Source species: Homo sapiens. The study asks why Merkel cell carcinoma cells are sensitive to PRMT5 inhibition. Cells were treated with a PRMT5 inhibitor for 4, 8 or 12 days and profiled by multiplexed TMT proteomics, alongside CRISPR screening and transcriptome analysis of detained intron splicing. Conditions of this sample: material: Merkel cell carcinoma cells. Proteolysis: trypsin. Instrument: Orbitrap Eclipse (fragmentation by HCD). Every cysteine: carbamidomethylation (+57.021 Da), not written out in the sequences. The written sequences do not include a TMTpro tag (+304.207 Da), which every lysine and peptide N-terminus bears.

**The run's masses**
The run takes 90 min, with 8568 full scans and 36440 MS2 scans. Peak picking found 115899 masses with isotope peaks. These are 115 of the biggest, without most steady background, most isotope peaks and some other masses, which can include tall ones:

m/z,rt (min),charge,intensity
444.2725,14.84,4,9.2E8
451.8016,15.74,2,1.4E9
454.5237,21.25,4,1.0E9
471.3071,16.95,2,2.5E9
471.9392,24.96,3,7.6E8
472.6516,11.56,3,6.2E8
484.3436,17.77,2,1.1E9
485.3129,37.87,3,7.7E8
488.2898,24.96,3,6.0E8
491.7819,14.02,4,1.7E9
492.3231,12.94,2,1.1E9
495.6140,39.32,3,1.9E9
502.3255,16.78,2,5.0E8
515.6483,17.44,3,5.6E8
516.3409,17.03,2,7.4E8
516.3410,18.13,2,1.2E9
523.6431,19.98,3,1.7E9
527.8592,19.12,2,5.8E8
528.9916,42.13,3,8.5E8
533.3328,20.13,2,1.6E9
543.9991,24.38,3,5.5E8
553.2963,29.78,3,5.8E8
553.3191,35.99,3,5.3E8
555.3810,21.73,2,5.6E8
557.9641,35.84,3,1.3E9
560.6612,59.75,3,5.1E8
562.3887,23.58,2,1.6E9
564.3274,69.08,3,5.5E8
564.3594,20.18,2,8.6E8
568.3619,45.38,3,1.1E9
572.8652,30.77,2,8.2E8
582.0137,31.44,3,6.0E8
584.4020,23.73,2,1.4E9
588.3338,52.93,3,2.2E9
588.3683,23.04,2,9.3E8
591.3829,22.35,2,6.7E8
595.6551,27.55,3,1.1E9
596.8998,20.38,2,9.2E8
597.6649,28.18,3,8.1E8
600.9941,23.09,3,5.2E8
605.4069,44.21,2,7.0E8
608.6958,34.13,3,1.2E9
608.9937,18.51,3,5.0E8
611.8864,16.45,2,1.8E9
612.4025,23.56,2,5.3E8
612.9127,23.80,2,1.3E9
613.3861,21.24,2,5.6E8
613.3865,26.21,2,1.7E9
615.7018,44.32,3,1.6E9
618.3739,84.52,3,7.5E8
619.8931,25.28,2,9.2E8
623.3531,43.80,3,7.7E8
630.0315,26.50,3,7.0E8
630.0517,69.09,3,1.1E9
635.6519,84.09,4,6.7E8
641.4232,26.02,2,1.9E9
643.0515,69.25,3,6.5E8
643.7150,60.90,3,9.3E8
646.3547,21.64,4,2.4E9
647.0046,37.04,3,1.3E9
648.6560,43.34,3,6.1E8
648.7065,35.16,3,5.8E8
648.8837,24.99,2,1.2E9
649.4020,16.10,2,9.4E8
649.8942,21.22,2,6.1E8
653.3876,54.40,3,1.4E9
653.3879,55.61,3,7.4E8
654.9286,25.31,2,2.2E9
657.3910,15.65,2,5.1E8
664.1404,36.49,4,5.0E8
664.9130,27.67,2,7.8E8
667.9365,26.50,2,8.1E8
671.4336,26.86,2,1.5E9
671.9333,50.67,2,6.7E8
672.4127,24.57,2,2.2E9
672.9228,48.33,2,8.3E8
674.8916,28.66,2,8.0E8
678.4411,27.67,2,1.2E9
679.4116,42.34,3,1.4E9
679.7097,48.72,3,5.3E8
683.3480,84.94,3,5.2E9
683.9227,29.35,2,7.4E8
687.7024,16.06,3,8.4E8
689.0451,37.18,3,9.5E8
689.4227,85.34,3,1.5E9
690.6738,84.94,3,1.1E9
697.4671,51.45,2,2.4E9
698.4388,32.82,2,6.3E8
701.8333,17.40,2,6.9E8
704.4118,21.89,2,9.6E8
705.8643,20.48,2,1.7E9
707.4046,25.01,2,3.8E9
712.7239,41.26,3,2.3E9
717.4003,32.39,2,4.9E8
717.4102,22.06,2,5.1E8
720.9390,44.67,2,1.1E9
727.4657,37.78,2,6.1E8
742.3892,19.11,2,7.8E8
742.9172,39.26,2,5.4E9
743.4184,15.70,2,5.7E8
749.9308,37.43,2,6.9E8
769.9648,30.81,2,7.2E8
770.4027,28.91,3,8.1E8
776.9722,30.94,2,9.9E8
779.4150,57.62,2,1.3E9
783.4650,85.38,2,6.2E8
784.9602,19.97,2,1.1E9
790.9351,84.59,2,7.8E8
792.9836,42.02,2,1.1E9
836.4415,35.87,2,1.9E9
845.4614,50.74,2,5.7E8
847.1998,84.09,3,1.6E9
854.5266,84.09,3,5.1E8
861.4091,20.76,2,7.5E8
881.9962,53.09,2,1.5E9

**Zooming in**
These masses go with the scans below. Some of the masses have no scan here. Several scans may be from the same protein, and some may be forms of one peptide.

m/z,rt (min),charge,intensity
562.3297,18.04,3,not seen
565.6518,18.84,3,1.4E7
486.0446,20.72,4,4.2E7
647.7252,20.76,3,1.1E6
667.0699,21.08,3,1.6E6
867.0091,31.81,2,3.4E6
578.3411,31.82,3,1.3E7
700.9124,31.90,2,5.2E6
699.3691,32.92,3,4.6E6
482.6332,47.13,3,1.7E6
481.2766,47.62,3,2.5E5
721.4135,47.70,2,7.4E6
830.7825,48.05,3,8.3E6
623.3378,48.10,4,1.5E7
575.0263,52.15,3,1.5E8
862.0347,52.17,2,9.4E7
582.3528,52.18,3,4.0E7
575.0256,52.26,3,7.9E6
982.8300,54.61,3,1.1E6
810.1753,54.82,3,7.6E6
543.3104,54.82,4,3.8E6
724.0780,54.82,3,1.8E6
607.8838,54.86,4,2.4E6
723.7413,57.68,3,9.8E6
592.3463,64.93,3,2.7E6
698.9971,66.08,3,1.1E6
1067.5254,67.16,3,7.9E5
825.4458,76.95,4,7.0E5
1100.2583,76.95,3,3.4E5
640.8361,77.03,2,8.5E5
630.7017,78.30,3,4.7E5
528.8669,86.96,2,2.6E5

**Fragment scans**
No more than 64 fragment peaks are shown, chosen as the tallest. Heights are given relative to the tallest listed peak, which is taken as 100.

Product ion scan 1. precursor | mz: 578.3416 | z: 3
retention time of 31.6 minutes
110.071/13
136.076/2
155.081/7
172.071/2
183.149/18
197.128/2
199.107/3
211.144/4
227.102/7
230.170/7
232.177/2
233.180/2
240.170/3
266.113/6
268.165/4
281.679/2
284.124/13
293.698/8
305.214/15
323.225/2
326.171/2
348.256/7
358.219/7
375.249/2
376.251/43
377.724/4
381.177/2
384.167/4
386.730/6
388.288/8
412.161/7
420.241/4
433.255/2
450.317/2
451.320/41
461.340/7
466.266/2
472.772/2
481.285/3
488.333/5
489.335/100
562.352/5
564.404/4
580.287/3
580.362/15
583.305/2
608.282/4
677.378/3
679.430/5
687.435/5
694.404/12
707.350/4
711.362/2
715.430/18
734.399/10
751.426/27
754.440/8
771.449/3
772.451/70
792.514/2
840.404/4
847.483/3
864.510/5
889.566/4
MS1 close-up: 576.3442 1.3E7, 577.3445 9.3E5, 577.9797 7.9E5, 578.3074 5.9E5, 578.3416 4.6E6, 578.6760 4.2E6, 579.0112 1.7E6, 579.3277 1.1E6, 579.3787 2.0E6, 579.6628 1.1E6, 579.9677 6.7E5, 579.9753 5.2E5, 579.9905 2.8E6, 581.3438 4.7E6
Ion assignments: 451.32 y1 +K | 580.36 y2 +E | 694.40 y3 +N | 751.43 y4 +G | 864.51 y5 +L | 481.29 y6++ +P | 376.25 b1 +A | 489.34 b2 +L | 715.43 b4 +PE | 772.45 b5 +G | 562.35 y2-H2O | 281.68 y2-H2O++ | 677.38 y3-NH3 | 734.40 y4-NH3 | 847.48 y5-NH3 | 472.77 y6-NH3++ | 754.44 b5-H2O | 348.26 a1 | 461.34 a2 | 687.44 a4 | 155.08 int(GP) | 172.07 int(GN) | 183.15 int(LP-CO) | 199.11 int(PE-CO) | 211.14 int(LP) | 227.10 int(PE) | 266.11 int(PEG-H2O) | 268.17 int(GPL) | 284.12 int(PEG) | 381.18 int(PEGP) | 305.21 tag ion
ID: ALPEGPLGNEK, probability 0.99
Protein: Next to BRCA1 gene 1 protein (NBR1, Q14596)

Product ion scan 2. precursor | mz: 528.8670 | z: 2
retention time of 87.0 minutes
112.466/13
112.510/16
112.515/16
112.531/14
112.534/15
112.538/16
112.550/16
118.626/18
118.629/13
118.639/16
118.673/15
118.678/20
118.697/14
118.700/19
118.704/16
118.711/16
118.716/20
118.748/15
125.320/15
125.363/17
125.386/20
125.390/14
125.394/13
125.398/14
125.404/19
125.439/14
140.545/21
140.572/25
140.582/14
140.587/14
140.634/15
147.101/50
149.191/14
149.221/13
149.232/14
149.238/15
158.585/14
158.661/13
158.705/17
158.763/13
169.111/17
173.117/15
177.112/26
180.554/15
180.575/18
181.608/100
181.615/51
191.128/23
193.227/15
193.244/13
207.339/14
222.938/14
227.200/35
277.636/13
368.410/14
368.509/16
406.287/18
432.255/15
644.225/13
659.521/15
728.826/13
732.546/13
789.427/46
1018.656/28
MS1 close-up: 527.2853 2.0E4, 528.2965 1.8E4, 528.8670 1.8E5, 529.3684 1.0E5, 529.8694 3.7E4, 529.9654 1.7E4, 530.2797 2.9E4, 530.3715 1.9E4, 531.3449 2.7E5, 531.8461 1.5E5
Ion assignments: nothing assigned
ID: unidentified

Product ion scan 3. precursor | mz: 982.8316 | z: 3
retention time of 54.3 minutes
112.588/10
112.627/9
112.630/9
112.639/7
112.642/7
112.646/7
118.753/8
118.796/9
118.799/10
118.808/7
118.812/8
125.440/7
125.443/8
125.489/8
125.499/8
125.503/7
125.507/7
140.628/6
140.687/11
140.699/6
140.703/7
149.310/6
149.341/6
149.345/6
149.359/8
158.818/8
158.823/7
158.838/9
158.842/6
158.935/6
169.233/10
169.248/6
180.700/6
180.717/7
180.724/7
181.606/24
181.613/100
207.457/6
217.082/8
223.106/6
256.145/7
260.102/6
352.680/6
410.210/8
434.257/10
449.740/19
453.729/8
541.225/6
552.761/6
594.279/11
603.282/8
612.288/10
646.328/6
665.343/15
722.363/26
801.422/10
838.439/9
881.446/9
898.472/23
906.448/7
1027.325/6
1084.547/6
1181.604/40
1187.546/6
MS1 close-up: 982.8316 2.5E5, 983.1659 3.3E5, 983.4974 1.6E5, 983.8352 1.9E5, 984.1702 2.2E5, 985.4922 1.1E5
Ion assignments: 801.42 y8 | 898.47 y9 +P | 449.74 y9++ | 1084.55 y10 +W | 1181.60 y11 +P | 434.26 b1 +E | 665.34 b4 +SGS | 722.36 b5 +G | 906.45 b7 +PS | 881.45 y9-NH3
ID: ESGSGPSTDTLSAASLPWPPGSSQLGR, probability 0.90
Protein: Kinase suppressor of Ras 1 (KSR1, Q8IVT5)

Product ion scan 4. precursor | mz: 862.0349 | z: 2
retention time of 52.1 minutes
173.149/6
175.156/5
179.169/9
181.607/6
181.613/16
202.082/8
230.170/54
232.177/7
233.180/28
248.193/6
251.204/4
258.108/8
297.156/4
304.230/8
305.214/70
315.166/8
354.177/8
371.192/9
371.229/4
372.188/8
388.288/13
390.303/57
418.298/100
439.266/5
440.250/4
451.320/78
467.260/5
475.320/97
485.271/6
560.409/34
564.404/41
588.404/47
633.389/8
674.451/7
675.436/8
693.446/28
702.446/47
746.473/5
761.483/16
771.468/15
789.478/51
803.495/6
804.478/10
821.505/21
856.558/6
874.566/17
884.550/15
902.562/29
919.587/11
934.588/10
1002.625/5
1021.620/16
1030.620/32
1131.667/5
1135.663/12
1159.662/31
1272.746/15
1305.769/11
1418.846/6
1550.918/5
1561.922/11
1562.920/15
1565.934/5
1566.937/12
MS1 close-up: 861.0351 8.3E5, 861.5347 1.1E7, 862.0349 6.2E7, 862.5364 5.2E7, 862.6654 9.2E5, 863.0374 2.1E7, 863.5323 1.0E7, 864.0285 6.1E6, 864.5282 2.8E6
Ion assignments: 451.32 y1 +K | 564.40 y2 +L | 693.45 y3 +E | 821.51 y4 +Q | 934.59 y5 +L | 1021.62 y6 +S | 1135.66 y7 +N | 1305.77 y9 +GI | 418.30 b1 +L | 475.32 b2 +G | 588.40 b3 +I | 702.45 b4 +N | 789.48 b5 +S | 902.56 b6 +L | 1030.62 b7 +Q | 1159.66 b8 +E | 1272.75 b9 +L | 675.44 y3-H2O | 803.50 y4-H2O | 804.48 y4-NH3 | 771.47 b5-H2O | 884.55 b6-H2O | 390.30 a1 | 560.41 a3 | 674.45 a4 | 761.48 a5 | 874.57 a6 | 1002.63 a7 | 1131.67 a8 | 202.08 int(NS) | 258.11 int(QE) | 297.16 int(INS-H2O) | 315.17 int(INS) | 371.19 int(LQE) | 372.19 int(GINS) | 305.21 tag ion
ID: LGINSLQELK, probability 0.99
Protein: Tumor protein D52 (TPD52, P55327)

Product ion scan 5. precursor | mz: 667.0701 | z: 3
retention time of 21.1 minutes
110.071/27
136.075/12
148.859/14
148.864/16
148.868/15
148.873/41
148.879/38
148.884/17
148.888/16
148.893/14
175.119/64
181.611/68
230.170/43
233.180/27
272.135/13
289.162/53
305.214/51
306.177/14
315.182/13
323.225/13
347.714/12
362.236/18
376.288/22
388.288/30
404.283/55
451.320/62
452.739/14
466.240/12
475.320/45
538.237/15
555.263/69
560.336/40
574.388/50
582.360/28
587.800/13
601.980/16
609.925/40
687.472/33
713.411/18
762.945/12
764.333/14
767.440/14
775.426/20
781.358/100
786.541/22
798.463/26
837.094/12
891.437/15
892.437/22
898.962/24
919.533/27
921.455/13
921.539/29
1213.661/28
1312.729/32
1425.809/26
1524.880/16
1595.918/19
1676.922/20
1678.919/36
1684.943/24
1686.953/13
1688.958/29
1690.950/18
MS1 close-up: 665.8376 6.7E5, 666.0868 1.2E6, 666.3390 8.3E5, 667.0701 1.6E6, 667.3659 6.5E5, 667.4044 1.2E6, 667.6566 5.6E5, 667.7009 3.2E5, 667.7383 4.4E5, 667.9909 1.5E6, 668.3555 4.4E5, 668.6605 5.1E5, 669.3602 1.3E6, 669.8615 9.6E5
Ion assignments: 175.12 y1 +R | 289.16 y2 +N | 555.26 y4 +HE | 781.36 y6 +PE | 1213.66 y7 +K | 1312.73 y8 +V | 1425.81 y9 +L | 713.41 y9++ | 1524.88 y10 +V | 762.95 y10++ | 1595.92 y11 +A | 798.46 y11++ | 404.28 b1 +V | 475.32 b2 +A | 574.39 b3 +V | 687.47 b4 +L | 786.54 b5 +V | 609.93 b6++ +K | 272.14 y2-NH3 | 538.24 y4-NH3 | 764.33 y6-NH3 | 376.29 a1 | 110.07 immonium H | 305.21 tag ion
ID: VAVLVKPEHENR, probability 0.99
Protein: Phosphatidylinositol 3,4,5-trisphosphate 5-phosphatase 2 (INPPL1, O15357)

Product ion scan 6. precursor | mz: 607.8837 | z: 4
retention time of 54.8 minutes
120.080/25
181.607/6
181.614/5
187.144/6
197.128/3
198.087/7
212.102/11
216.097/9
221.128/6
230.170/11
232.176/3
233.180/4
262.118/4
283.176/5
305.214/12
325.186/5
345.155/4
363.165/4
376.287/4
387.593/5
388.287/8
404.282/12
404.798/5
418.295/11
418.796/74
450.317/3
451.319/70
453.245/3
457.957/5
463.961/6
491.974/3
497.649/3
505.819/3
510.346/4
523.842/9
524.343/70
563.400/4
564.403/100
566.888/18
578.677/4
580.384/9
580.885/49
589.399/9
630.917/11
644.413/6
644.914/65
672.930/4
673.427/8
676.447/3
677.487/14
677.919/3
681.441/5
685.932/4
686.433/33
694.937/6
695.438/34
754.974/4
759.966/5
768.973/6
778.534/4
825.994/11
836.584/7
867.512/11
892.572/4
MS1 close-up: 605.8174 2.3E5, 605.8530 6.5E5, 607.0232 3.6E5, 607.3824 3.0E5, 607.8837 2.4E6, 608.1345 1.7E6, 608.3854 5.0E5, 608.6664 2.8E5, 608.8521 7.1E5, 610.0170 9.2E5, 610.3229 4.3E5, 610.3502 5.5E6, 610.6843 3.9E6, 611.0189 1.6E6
Ion assignments: 451.32 y1 +K | 564.40 y2 +L | 677.49 y3 +I | 778.53 y4 +T | 892.57 y5 +N | 404.28 b1 +V | 836.58 b2 +K | 418.80 b2++ | 524.34 b4++ +PN | 580.89 b5++ +L | 644.91 b6++ +Q | 695.44 b7++ +T | 768.97 b8++ +F | 825.99 b9++ +N | 686.43 b7-H2O++ | 759.97 b8-H2O++ | 867.51 b10-H2O++ | 376.29 a1 | 198.09 int(NT-H2O) | 212.10 int(PN) | 216.10 int(NT) | 262.12 int(FN) | 325.19 int(PNL) | 345.16 int(TFN-H2O) | 363.17 int(TFN) | 453.25 int(PNLQ) | 120.08 immonium F | 305.21 tag ion
ID: VKPNLQTFNTILK, probability 0.99
Protein: Small ribosomal subunit protein mS39 (PTCD3, Q96EY7)

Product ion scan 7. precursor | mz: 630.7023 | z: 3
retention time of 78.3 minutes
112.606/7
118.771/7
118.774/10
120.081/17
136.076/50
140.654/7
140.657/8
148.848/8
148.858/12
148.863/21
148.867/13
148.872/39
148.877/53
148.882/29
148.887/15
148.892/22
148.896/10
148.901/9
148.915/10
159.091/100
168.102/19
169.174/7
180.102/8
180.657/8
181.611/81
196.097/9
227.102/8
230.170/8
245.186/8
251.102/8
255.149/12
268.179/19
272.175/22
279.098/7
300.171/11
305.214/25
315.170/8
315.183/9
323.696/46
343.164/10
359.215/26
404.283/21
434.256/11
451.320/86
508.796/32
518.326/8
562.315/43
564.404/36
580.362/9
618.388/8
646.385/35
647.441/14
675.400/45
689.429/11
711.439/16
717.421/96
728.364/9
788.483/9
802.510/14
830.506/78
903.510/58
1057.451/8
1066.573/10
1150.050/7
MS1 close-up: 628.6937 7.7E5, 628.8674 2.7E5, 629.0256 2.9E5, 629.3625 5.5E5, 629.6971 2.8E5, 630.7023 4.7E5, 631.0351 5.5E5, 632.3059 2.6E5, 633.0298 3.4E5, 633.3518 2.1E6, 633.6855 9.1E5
Ion assignments: 451.32 y1 +K | 564.40 y2 +L | 711.44 y3 +M(+15.99) | 434.26 b1 +E | 562.32 b2 +Q | 675.40 b3 +L | 788.48 b4 +I | 903.51 b5 +D | 1066.57 b6 +Y | 647.44 y3-CH4SO | 136.08 immonium Y | 305.21 tag ion
ID: EQLIDYLM(+15.99)LK, probability 0.99
Protein: Erbin (ERBIN, Q96RT1)

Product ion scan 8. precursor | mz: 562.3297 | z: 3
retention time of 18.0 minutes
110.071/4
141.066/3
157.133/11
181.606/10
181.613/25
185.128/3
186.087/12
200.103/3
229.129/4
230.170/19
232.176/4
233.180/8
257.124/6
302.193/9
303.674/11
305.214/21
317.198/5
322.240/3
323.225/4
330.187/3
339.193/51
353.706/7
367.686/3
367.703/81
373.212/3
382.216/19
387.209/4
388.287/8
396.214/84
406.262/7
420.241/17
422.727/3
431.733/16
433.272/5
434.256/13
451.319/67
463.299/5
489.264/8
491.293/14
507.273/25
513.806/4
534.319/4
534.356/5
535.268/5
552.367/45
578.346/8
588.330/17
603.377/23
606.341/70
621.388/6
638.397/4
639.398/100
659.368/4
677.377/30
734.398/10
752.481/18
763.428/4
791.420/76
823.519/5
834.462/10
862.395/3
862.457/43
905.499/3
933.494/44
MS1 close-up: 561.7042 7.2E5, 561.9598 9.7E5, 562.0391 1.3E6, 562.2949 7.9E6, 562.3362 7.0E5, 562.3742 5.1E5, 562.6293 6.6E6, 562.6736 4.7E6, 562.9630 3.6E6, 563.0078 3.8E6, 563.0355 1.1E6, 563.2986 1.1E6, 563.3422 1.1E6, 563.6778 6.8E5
Ion assignments: 451.32 y1 +K | 552.37 y2 +T | 639.40 y3 +S | 752.48 y4 +I | 823.52 y5 +A | 420.24 b1 +D | 507.27 b2 +S | 606.34 b3 +V | 677.38 b4 +A | 734.40 b5 +G | 791.42 b6 +G | 862.46 b7 +A | 933.49 b8 +A | 534.36 y2-H2O | 621.39 y3-H2O | 489.26 b2-H2O | 588.33 b3-H2O | 659.37 b4-H2O | 578.35 a3 | 763.43 a6 | 834.46 a7 | 905.50 a8 | 157.13 int(AI-CO) | 185.13 int(AI) | 186.09 int(AGG) | 200.10 int(GAA) | 257.12 int(AGGA) | 305.21 tag ion
ID: DSVAGGAAISTK, probability 0.99
Protein: XK-related protein 7 (XKR7, Q5GH72)

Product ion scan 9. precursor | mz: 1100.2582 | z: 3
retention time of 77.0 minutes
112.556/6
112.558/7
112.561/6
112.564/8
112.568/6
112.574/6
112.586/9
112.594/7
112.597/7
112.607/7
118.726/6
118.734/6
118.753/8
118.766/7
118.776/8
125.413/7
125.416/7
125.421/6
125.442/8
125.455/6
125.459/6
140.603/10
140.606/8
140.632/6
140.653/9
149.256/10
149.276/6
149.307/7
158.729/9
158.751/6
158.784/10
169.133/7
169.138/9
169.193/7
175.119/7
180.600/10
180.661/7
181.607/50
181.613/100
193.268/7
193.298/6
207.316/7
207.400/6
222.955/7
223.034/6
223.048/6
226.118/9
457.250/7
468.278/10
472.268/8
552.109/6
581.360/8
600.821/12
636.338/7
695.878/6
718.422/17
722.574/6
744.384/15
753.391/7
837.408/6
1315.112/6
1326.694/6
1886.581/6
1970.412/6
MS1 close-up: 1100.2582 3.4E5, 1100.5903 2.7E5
Ion assignments: 175.12 y1 +R | 180.60 y3++ +NA | 457.25 y4 +P | 1326.69 y12 | 468.28 b1 +Y | 581.36 b2 +I | 718.42 b3 +H | 472.27 b5++ +PQ | 600.82 b7++ +QE | 636.34 b8++ +A | 753.39 b10++ +FS | 744.38 b10-H2O++
ID: YIHPQQEAFSIQLISPVSWEAIPNAR, probability 0.90
Protein: Cleavage and polyadenylation specificity factor subunit 1 (CPSF1, Q10570)

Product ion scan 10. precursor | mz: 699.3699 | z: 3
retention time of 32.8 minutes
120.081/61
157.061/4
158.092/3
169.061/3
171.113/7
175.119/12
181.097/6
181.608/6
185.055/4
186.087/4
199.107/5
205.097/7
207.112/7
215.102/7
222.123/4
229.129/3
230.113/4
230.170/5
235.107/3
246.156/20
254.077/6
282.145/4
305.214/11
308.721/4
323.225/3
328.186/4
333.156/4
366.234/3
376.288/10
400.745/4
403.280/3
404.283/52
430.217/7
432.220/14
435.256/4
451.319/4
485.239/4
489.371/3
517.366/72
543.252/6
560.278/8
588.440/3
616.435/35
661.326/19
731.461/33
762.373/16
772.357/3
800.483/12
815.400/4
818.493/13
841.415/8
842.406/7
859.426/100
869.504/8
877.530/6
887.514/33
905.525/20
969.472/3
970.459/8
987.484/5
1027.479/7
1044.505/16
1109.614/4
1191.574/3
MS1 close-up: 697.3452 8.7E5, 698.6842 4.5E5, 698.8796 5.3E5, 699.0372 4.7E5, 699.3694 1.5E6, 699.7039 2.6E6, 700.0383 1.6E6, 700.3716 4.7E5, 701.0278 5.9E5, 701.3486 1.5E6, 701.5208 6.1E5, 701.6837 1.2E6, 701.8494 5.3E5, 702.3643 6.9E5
Ion assignments: 175.12 y1 +R | 246.16 y2 +A | 432.22 y4 +GE | 560.28 y5 +Q | 661.33 y6 +T | 762.37 y7 +T | 859.43 y8 +P | 430.22 y8++ | 987.48 y9 +Q | 1044.51 y10 +G | 1191.57 y11 +F | 404.28 b1 +V | 517.37 b2 +L | 616.44 b3 +V | 731.46 b4 +D | 818.49 b5 +S | 905.53 b6 +S | 1109.61 b8 +FG | 158.09 y1-NH3 | 229.13 y2-NH3 | 543.25 y5-NH3 | 841.42 y8-H2O | 842.41 y8-NH3 | 969.47 y9-H2O | 970.46 y9-NH3 | 485.24 y9-H2O++ | 1027.48 y10-NH3 | 800.48 b5-H2O | 887.51 b6-H2O | 376.29 a1 | 489.37 a2 | 588.44 a3 | 877.53 a6 | 171.11 int(PT-CO) | 181.10 int(PT-H2O) | 186.09 int(GQ) | 199.11 int(PT) | 205.10 int(FG) | 207.11 int(SF-CO) | 215.10 int(VD) | 230.11 int(TQ) | 235.11 int(SF) | 328.19 int(LVD) | 333.16 int(FGQ) | 120.08 immonium F | 305.21 tag ion
ID: VLVDSSFGQPTTQGEAR, probability 0.99
Protein: Cleavage and polyadenylation specificity factor subunit 1 (CPSF1, Q10570)

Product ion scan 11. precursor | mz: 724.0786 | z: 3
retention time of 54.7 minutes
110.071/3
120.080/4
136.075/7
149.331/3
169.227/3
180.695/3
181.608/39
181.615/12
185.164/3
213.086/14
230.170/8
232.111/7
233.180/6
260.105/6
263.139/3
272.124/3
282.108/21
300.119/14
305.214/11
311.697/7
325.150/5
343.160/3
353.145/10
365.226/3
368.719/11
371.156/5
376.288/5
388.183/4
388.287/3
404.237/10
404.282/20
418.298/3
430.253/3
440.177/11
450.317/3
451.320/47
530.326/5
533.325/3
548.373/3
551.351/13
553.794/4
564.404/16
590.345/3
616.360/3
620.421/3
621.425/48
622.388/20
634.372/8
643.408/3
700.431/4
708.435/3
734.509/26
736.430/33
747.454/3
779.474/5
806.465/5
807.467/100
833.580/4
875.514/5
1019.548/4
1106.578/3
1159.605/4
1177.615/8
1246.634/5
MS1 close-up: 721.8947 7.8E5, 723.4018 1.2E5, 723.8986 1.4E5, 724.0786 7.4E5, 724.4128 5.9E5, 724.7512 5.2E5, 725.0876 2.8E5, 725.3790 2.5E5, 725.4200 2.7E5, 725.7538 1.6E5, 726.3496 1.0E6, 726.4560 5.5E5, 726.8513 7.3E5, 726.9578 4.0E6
Ion assignments: 451.32 y1 +K | 564.40 y2 +L | 621.43 y3 +G | 734.51 y4 +I | 833.58 y5 +V | 404.28 b1 +V | 551.35 b2 +F | 622.39 b3 +A | 736.43 b4 +N | 807.47 b5 +A | 1019.55 b7 +PD | 1106.58 b8 +S | 1177.62 b9 +A | 1159.61 b9-H2O | 376.29 a1 | 708.44 a4 | 779.47 a5 | 213.09 int(PD) | 232.11 int(CV-CO) | 260.11 int(CV) | 282.11 int(PDS-H2O) | 300.12 int(PDS) | 371.16 int(APDS) | 120.08 immonium F | 305.21 tag ion
ID: VFANAPDSACVIGLK, probability 0.99
Protein: ATP-dependent 6-phosphofructokinase, liver type (PFKL, P17858)

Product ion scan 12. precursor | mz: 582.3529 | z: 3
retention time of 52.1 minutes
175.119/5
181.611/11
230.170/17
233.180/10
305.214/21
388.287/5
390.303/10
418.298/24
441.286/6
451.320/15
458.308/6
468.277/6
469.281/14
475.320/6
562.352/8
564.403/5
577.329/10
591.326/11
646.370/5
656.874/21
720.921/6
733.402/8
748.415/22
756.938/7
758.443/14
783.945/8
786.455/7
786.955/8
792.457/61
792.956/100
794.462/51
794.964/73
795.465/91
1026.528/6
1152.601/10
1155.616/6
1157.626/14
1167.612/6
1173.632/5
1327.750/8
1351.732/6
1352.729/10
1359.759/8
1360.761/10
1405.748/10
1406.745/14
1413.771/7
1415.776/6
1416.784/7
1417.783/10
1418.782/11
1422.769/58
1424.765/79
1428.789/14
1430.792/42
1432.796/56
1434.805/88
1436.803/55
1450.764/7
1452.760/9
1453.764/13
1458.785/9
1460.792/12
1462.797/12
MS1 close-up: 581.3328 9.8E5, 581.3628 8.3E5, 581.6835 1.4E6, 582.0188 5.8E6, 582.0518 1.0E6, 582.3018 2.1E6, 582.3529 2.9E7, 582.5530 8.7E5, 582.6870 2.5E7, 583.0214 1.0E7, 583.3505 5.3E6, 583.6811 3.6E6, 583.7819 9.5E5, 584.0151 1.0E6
Ion assignments: 451.32 y1 +K | 564.40 y2 +L | 1327.75 y9 | 418.30 b1 +L | 475.32 b2 +G | 390.30 a1 | 305.21 tag ion
ID: LGINSLQELK, carrying a sodium ion in place of a proton (+21.982 Da) at an undetermined site, probability 0.35
Protein: Tumor protein D52 (TPD52, P55327), if the peptide is right

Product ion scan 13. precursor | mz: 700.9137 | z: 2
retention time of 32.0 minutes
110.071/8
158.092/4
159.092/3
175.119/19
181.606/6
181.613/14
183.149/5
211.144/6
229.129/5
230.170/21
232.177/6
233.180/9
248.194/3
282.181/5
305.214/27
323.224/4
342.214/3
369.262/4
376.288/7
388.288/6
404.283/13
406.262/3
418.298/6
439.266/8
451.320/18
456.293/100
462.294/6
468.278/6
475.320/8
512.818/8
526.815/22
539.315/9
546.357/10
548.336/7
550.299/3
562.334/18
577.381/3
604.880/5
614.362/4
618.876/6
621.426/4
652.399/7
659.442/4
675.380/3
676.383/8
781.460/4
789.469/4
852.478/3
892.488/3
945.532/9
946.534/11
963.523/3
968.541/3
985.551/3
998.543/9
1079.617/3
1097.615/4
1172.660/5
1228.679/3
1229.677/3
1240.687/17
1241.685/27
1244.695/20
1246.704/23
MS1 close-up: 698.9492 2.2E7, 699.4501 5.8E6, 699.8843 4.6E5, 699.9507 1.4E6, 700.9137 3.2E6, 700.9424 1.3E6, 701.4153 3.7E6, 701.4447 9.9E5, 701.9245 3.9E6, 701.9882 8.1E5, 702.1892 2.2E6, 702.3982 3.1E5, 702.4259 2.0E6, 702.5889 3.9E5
Ion assignments: 175.12 y1 +R | 456.29 y4 +PLA | 404.28 b1 +V | 475.32 b2 +A | 546.36 b3 +A | 659.44 b4 +L | 945.53 b7 +GND | 158.09 y1-NH3 | 229.13 y2-NH3 | 342.21 y3-NH3 | 439.27 y4-NH3 | 376.29 a1 | 282.18 int(PLA) | 305.21 tag ion
ID: VAALGNDPLAR, probability 0.99
Protein: Atrophin-1 (ATN1, P54259)

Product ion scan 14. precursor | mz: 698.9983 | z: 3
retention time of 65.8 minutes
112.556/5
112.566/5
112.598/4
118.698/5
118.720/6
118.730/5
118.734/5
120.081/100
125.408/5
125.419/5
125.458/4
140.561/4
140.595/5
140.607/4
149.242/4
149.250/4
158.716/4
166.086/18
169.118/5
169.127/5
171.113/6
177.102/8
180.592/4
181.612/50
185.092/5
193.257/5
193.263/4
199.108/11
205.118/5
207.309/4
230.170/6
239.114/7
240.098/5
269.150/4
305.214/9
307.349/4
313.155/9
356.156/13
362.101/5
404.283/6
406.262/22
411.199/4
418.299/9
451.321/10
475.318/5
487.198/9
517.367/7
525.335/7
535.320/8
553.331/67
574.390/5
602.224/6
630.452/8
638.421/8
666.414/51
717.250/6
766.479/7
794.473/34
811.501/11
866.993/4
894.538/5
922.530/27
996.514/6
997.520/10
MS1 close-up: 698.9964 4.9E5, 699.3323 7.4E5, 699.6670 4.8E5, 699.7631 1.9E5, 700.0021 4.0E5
Ion assignments: nothing assigned
ID: no peptide assigned

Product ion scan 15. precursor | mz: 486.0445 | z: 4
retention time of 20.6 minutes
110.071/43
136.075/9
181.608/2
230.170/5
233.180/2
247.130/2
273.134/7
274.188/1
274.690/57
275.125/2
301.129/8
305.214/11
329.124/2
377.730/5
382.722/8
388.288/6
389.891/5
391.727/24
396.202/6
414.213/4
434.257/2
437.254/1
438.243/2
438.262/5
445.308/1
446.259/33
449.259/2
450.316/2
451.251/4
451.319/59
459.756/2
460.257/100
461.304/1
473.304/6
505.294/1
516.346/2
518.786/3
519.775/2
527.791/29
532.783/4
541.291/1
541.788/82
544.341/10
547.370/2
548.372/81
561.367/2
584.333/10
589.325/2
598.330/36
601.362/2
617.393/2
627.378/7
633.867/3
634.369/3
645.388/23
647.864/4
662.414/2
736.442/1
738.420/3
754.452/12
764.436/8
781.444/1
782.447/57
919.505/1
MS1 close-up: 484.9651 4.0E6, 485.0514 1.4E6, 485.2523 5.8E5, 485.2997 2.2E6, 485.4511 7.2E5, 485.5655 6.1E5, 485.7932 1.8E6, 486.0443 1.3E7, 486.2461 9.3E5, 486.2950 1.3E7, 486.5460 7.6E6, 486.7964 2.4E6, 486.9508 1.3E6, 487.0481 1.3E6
Ion assignments: 451.32 y1 +K | 548.37 y2 +P | 274.69 y2++ | 473.30 b2 +PA | 544.34 b3 +A | 645.39 b4 +T | 782.45 b5 +H | 391.73 b5++ | 919.51 b6 +H | 460.26 b6++ | 541.79 b7++ +Y | 598.33 b8++ +L | 647.86 b9++ +V | 627.38 b4-H2O | 764.44 b5-H2O | 382.72 b5-H2O++ | 451.25 b6-H2O++ | 532.78 b7-H2O++ | 589.33 b8-H2O++ | 445.31 a2 | 516.35 a3 | 617.39 a4 | 754.45 a5 | 247.13 int(HH-CO) | 273.13 int(HY-CO) | 275.13 int(HH) | 301.13 int(HY) | 414.21 int(HYL) | 110.07 immonium H | 136.08 immonium Y | 305.21 tag ion
ID: PAATHHYLVVPK, probability 0.99
Protein: Adenosine 5'-monophosphoramidase HINT3 (HINT3, Q9NQE9)

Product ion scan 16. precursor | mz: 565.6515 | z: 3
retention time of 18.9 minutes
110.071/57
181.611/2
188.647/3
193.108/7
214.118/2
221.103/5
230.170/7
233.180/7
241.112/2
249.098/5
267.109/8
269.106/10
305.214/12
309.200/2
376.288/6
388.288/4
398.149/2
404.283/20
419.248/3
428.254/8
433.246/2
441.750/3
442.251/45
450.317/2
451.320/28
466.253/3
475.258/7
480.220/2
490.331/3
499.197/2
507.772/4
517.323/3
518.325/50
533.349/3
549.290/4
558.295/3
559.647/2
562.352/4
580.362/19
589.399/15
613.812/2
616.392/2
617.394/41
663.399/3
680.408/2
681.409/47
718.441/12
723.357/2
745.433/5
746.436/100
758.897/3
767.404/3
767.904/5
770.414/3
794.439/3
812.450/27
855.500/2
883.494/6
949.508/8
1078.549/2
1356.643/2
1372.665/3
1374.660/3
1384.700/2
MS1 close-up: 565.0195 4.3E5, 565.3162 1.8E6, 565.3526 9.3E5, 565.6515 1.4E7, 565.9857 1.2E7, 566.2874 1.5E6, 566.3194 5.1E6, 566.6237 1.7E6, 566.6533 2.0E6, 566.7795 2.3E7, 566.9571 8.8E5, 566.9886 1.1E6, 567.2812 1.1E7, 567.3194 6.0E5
Ion assignments: 451.32 y1 +K | 580.36 y2 +E | 681.41 y3 +T | 812.45 y4 +M | 949.51 y5 +H | 475.26 y5++ | 1078.55 y6 +E | 404.28 b1 +V | 518.33 b2 +N | 617.39 b3 +V | 746.44 b4 +E | 883.49 b5 +H | 442.25 b5++ | 507.77 b6++ +M | 558.30 b7++ +T | 562.35 y2-H2O | 663.40 y3-H2O | 794.44 y4-H2O | 466.25 y5-H2O++ | 433.25 b5-H2O++ | 549.29 b7-H2O++ | 613.81 b8-H2O++ | 376.29 a1 | 490.33 a2 | 589.40 a3 | 718.44 a4 | 855.50 a5 | 559.65 p-H2O+++ | 214.12 int(NV) | 241.11 int(HM-CO) | 249.10 int(EH-H2O) | 267.11 int(EH) | 269.11 int(HM) | 398.15 int(EHM) | 480.22 int(NVEH) | 499.20 int(EHMT) | 110.07 immonium H | 305.21 tag ion
ID: VNVEHMTEK, probability 0.99
Protein: ATP-dependent 6-phosphofructokinase, liver type (PFKL, P17858)

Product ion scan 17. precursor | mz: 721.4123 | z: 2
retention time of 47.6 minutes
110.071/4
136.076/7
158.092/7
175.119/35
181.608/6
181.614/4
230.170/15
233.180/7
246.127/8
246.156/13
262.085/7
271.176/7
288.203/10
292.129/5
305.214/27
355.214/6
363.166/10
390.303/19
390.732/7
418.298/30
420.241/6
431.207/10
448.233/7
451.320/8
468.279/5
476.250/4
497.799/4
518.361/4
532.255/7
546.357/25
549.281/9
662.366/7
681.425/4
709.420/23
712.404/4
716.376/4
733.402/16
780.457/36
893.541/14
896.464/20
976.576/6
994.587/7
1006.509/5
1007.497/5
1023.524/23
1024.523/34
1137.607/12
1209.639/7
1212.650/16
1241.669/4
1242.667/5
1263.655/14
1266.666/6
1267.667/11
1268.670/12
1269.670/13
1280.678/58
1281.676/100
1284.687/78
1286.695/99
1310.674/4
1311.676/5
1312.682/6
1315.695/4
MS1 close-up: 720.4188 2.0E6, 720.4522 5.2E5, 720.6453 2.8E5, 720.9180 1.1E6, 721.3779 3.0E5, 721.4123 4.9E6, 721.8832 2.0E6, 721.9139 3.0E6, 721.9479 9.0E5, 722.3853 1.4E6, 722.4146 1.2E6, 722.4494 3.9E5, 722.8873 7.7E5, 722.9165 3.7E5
Ion assignments: 175.12 y1 +R | 288.20 y2 +L | 448.23 y3 +C | 549.28 y4 +T | 662.37 y5 +L | 733.40 y6 +A | 896.46 y7 +Y | 1024.52 y8 +Q | 418.30 b1 +L | 546.36 b2 +Q | 709.42 b3 +Y | 780.46 b4 +A | 893.54 b5 +L | 994.59 b6 +T | 158.09 y1-NH3 | 271.18 y2-NH3 | 431.21 y3-NH3 | 532.26 y4-NH3 | 716.38 y6-NH3 | 1006.51 y8-H2O | 1007.50 y8-NH3 | 976.58 b6-H2O | 390.30 a1 | 518.36 a2 | 681.43 a3 | 712.40 p-H2O++ | 363.17 int(QYA) | 476.25 int(QYAL) | 136.08 immonium Y | 305.21 tag ion
ID: LQYALTCLR, probability 0.99
Protein: Kinase suppressor of Ras 1 (KSR1, Q8IVT5)

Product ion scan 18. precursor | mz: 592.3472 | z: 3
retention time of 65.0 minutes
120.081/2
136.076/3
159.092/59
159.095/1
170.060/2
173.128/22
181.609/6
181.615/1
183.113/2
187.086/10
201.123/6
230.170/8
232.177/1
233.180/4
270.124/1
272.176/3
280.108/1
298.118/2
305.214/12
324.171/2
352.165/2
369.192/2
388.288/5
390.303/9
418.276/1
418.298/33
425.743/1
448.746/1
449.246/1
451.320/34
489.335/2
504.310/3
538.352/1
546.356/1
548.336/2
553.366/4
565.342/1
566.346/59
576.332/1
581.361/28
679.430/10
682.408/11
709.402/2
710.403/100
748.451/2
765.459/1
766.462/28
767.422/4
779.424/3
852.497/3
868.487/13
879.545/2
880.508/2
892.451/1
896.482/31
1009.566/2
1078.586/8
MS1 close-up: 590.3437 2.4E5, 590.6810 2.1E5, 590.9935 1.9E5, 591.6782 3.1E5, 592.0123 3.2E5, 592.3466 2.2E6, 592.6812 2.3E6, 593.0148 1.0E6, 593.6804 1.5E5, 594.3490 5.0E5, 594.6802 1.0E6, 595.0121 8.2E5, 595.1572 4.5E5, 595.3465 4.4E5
Ion assignments: 451.32 y1 +K | 566.35 y2 +D | 679.43 y3 +I | 766.46 y4 +S | 879.55 y5 +I | 418.30 b1 +L | 581.36 b2 +Y | 710.40 b3 +E | 896.48 b4 +W | 1009.57 b5 +I | 548.34 y2-H2O | 748.45 y4-H2O | 1078.59 b6-H2O | 390.30 a1 | 553.37 a2 | 682.41 a3 | 868.49 a4 | 173.13 int(IS-CO) | 183.11 int(IS-H2O) | 201.12 int(IS) | 136.08 immonium Y | 159.09 immonium W | 305.21 tag ion
ID: LYEWISIDK, probability 0.99
Protein: Phosphatidylinositol 3,4,5-trisphosphate 5-phosphatase 2 (INPPL1, O15357)

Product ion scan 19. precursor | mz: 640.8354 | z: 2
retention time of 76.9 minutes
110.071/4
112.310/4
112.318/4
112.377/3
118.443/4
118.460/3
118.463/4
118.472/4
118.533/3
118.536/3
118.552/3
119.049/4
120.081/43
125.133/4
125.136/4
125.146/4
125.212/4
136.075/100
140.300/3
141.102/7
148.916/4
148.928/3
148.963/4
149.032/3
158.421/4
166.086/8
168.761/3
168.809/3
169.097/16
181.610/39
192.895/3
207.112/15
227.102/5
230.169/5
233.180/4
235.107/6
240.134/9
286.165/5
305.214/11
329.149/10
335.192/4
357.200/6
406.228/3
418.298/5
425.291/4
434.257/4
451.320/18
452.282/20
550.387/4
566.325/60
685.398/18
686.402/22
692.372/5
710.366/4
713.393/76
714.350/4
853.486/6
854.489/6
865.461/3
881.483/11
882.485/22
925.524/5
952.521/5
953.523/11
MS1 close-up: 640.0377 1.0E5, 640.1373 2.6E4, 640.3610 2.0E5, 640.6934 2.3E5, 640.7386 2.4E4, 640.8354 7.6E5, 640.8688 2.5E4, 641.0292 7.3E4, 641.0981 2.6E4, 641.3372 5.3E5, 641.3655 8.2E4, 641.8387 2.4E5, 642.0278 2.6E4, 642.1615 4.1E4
Ion assignments: 166.09 y1 +F | 329.15 y2 +Y | 452.28 b1 +F | 566.33 b2 +N | 713.39 b3 +F | 881.48 b5 +PA | 952.52 b6 +A | 685.40 a3 | 853.49 a5 | 141.10 int(PA-CO) | 169.10 int(PA) | 207.11 int(AY-CO) | 235.11 int(AY) | 240.13 int(PAA) | 120.08 immonium F | 136.08 immonium Y | 305.21 tag ion | 854.49 a5 M+1
ID: FNFPAAYF, probability 0.98
Protein: Kinase suppressor of Ras 1 (KSR1, Q8IVT5)

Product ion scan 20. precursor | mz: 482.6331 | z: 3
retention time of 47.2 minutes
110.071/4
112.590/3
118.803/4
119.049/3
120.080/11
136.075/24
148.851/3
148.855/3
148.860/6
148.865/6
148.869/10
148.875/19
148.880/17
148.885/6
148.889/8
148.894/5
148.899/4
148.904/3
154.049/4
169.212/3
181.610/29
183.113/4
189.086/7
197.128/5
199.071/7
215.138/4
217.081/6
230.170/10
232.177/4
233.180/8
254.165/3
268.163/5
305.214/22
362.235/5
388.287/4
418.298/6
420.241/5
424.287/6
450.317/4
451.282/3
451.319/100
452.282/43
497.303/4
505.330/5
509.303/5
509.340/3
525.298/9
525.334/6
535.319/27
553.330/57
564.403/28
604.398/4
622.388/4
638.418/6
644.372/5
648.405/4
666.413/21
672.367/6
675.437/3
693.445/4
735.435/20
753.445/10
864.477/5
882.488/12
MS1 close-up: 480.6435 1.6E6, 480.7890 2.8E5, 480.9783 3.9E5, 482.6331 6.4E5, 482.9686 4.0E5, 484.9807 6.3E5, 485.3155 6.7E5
Ion assignments: 451.32 y1 +K | 564.40 y2 +I | 693.45 y3 +E | 452.28 b1 +F | 553.33 b2 +T | 666.41 b3 +L | 753.45 b4 +S | 882.49 b5 +E | 675.44 y3-H2O | 535.32 b2-H2O | 648.41 b3-H2O | 735.44 b4-H2O | 864.48 b5-H2O | 424.29 a1 | 525.33 a2 | 638.42 a3 | 189.09 int(SE-CO) | 197.13 int(TL-H2O) | 199.07 int(SE-H2O) | 215.14 int(TL) | 217.08 int(SE) | 120.08 immonium F | 305.21 tag ion
ID: FTLSEIK, probability 0.99
Protein: Cyclin-dependent kinase 9 (CDK9, P50750)

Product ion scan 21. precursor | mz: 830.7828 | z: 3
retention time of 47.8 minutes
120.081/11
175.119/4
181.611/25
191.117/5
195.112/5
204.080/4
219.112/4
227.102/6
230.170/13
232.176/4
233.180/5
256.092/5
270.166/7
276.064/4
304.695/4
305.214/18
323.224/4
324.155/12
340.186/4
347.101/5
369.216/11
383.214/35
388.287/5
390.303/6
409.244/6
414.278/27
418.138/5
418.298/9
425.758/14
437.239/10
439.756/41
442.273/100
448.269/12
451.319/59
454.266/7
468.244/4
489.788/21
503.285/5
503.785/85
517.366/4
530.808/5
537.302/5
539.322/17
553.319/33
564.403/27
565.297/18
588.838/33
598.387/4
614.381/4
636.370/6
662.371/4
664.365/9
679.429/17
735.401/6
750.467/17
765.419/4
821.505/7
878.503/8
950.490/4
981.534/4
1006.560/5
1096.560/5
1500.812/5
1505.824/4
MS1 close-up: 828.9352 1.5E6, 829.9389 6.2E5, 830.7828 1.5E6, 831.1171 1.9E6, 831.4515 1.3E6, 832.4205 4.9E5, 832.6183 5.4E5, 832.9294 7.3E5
Ion assignments: 451.32 y1 +K | 564.40 y2 +I | 679.43 y3 +D | 750.47 y4 +A | 821.51 y5 +A | 981.53 y6 +C | 1096.56 y7 +D | 442.27 b1 +H | 539.32 b2 +P | 270.17 b2++ | 765.42 b4 +PE | 383.21 b4++ | 878.50 b5 +L | 439.76 b5++ | 1006.56 b6 +Q | 503.79 b6++ | 553.32 b7++ +V | 588.84 b8++ +A | 662.37 b9++ +F | 414.28 a1 | 191.12 int(AF-CO) | 195.11 int(PP) | 219.11 int(AF) | 227.10 int(PE) | 276.06 int(DC) | 324.16 int(PPE) | 340.19 int(PEL) | 347.10 int(ADC) | 418.14 int(ADCA) | 437.24 int(PPEL) | 468.24 int(PELQ) | 565.30 int(PPELQ) | 664.37 int(PPELQV) | 120.08 immonium F | 305.21 tag ion
ID: HPPELQVAFADCAADIK, probability 0.99
Protein: Small ribosomal subunit protein mS39 (PTCD3, Q96EY7)

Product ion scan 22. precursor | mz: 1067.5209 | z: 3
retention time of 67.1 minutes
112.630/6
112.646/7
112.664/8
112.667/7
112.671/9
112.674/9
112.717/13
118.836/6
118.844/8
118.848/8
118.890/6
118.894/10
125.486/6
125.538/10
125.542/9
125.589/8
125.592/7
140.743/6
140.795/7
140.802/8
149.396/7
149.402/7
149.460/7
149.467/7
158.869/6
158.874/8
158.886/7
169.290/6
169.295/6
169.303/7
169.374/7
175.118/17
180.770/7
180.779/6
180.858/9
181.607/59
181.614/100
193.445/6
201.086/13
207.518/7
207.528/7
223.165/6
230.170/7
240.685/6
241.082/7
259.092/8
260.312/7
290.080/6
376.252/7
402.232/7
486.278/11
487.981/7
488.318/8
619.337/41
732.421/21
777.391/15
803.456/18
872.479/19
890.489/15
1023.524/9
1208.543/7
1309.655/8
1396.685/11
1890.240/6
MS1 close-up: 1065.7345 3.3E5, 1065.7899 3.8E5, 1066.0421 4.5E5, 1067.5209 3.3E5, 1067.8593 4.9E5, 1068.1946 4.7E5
Ion assignments: 175.12 y1 +R | 488.32 y4 +TVI | 777.39 y6 +CE | 1023.52 y8 +FV | 1309.66 y11 +GTQ | 1396.69 y12 +S | 376.25 b1 +A | 619.34 b3 +EN | 732.42 b4 +I | 803.46 b5 +A | 890.49 b6 +S | 872.48 b6-H2O
ID: AENIASVEEAEEDLSGTQFVCETVIR, probability 0.90
Protein: Next to BRCA1 gene 1 protein (NBR1, Q14596)

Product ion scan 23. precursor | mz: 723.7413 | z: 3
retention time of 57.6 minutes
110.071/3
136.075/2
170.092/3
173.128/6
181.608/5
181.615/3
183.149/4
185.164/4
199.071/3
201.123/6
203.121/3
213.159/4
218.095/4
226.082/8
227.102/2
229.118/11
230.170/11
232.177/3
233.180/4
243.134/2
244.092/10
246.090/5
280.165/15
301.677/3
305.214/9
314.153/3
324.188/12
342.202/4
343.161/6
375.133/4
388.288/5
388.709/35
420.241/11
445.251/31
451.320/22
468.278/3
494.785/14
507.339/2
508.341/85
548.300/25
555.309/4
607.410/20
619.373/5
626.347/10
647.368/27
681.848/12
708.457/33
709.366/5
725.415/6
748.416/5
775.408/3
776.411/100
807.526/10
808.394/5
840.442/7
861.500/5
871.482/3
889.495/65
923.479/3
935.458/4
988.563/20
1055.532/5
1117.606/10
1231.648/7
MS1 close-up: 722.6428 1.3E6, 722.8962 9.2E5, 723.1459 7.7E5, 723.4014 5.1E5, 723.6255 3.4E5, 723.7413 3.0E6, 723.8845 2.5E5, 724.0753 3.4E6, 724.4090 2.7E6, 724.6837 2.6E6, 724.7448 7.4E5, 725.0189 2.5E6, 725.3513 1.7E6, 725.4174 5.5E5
Ion assignments: 451.32 y1 +K | 508.34 y2 +G | 607.41 y3 +V | 708.46 y4 +T | 807.53 y5 +V | 420.24 b1 +D | 548.30 b2 +Q | 647.37 b3 +V | 776.41 b4 +E | 889.50 b5 +L | 988.56 b6 +V | 1117.61 b7 +E | 1231.65 b8 +N | 871.48 b5-H2O | 619.37 a3 | 748.42 a4 | 861.50 a5 | 173.13 int(VT-CO) | 185.16 int(LV-CO) | 201.12 int(VT) | 213.16 int(LV) | 218.10 int(NM-CO) | 226.08 int(EN-H2O) | 229.12 int(VE) | 243.13 int(EL) | 244.09 int(EN) | 246.09 int(NM) | 342.20 int(VEL) | 343.16 int(VEN) | 375.13 int(ENM) | 305.21 tag ion
ID: DQVELVENMVTVGK, probability 0.99
Protein: Adenosine 5'-monophosphoramidase HINT3 (HINT3, Q9NQE9)

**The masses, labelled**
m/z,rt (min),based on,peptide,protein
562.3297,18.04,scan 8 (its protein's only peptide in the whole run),DSVAGGAAISTK,XKR7 (rests on one peptide)
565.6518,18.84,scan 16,VNVEHMTEK,PFKL
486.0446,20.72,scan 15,PAATHHYLVVPK,HINT3
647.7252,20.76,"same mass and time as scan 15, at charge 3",PAATHHYLVVPK,HINT3
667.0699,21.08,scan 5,VAVLVKPEHENR,INPPL1
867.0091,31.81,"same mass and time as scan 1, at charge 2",ALPEGPLGNEK,NBR1
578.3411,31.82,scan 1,ALPEGPLGNEK,NBR1
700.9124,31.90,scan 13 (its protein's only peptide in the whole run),VAALGNDPLAR,ATN1 (rests on one peptide)
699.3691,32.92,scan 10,VLVDSSFGQPTTQGEAR,CPSF1
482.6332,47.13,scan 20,FTLSEIK,CDK9
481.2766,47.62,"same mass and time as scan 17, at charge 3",LQYALTCLR,KSR1
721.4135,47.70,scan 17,LQYALTCLR,KSR1
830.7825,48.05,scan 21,HPPELQVAFADCAADIK,PTCD3
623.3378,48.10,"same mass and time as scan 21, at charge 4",HPPELQVAFADCAADIK,PTCD3
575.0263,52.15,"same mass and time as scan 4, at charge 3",LGINSLQELK,TPD52
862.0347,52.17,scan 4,LGINSLQELK,TPD52
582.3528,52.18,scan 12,"LGINSLQELK plus a sodium ion in place of a proton (+21.982 Da), site not determined (only a guess)","TPD52, if the peptide is right"
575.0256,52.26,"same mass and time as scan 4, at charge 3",LGINSLQELK,TPD52
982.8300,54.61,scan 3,ESGSGPSTDTLSAASLPWPPGSSQLGR,KSR1
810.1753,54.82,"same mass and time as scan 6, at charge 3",VKPNLQTFNTILK,PTCD3
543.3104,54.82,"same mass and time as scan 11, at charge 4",VFANAPDSACVIGLK,PFKL
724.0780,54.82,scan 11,VFANAPDSACVIGLK,PFKL
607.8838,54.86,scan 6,VKPNLQTFNTILK,PTCD3
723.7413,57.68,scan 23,DQVELVENMVTVGK,HINT3
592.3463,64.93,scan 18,LYEWISIDK,INPPL1
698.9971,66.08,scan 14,not assigned,-
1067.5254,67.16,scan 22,AENIASVEEAEEDLSGTQFVCETVIR,NBR1
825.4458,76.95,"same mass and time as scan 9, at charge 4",YIHPQQEAFSIQLISPVSWEAIPNAR,CPSF1
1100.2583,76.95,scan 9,YIHPQQEAFSIQLISPVSWEAIPNAR,CPSF1
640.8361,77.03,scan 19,FNFPAAYF,KSR1
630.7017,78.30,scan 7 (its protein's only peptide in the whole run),EQLIDYLM(+15.99)LK,ERBIN (rests on one peptide)
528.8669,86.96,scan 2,not assigned,-

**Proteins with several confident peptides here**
- Scans 1 and 22: 2 peptides of Next to BRCA1 gene 1 protein (NBR1, Q14596). These scans cover residues 630-655 and 679-689 of its 966 residues.
- Scans 3, 17 and 19: 3 peptides of Kinase suppressor of Ras 1 (KSR1, Q8IVT5). These scans cover residues 160-168, 191-217 and 486-493 of its 923 residues.
- Scans 5 and 18: 2 peptides of Phosphatidylinositol 3,4,5-trisphosphate 5-phosphatase 2 (INPPL1, O15357). These scans cover residues 510-521 and 885-893 of its 1258 residues.
- Scans 6 and 21: 2 peptides of Small ribosomal subunit protein mS39 (PTCD3, Q96EY7). These scans cover residues 328-340 and 540-556 of its 689 residues.
- Scans 9 and 10: 2 peptides of Cleavage and polyadenylation specificity factor subunit 1 (CPSF1, Q10570). These scans cover residues 817-833 and 1066-1091 of its 1443 residues.
- Scans 11 and 16: 2 peptides of ATP-dependent 6-phosphofructokinase, liver type (PFKL, P17858). These scans cover residues 606-614 and 699-713 of its 780 residues.
- Scans 15 and 23: 2 peptides of Adenosine 5'-monophosphoramidase HINT3 (HINT3, Q9NQE9). These scans cover residues 79-90 and 102-115 of its 182 residues.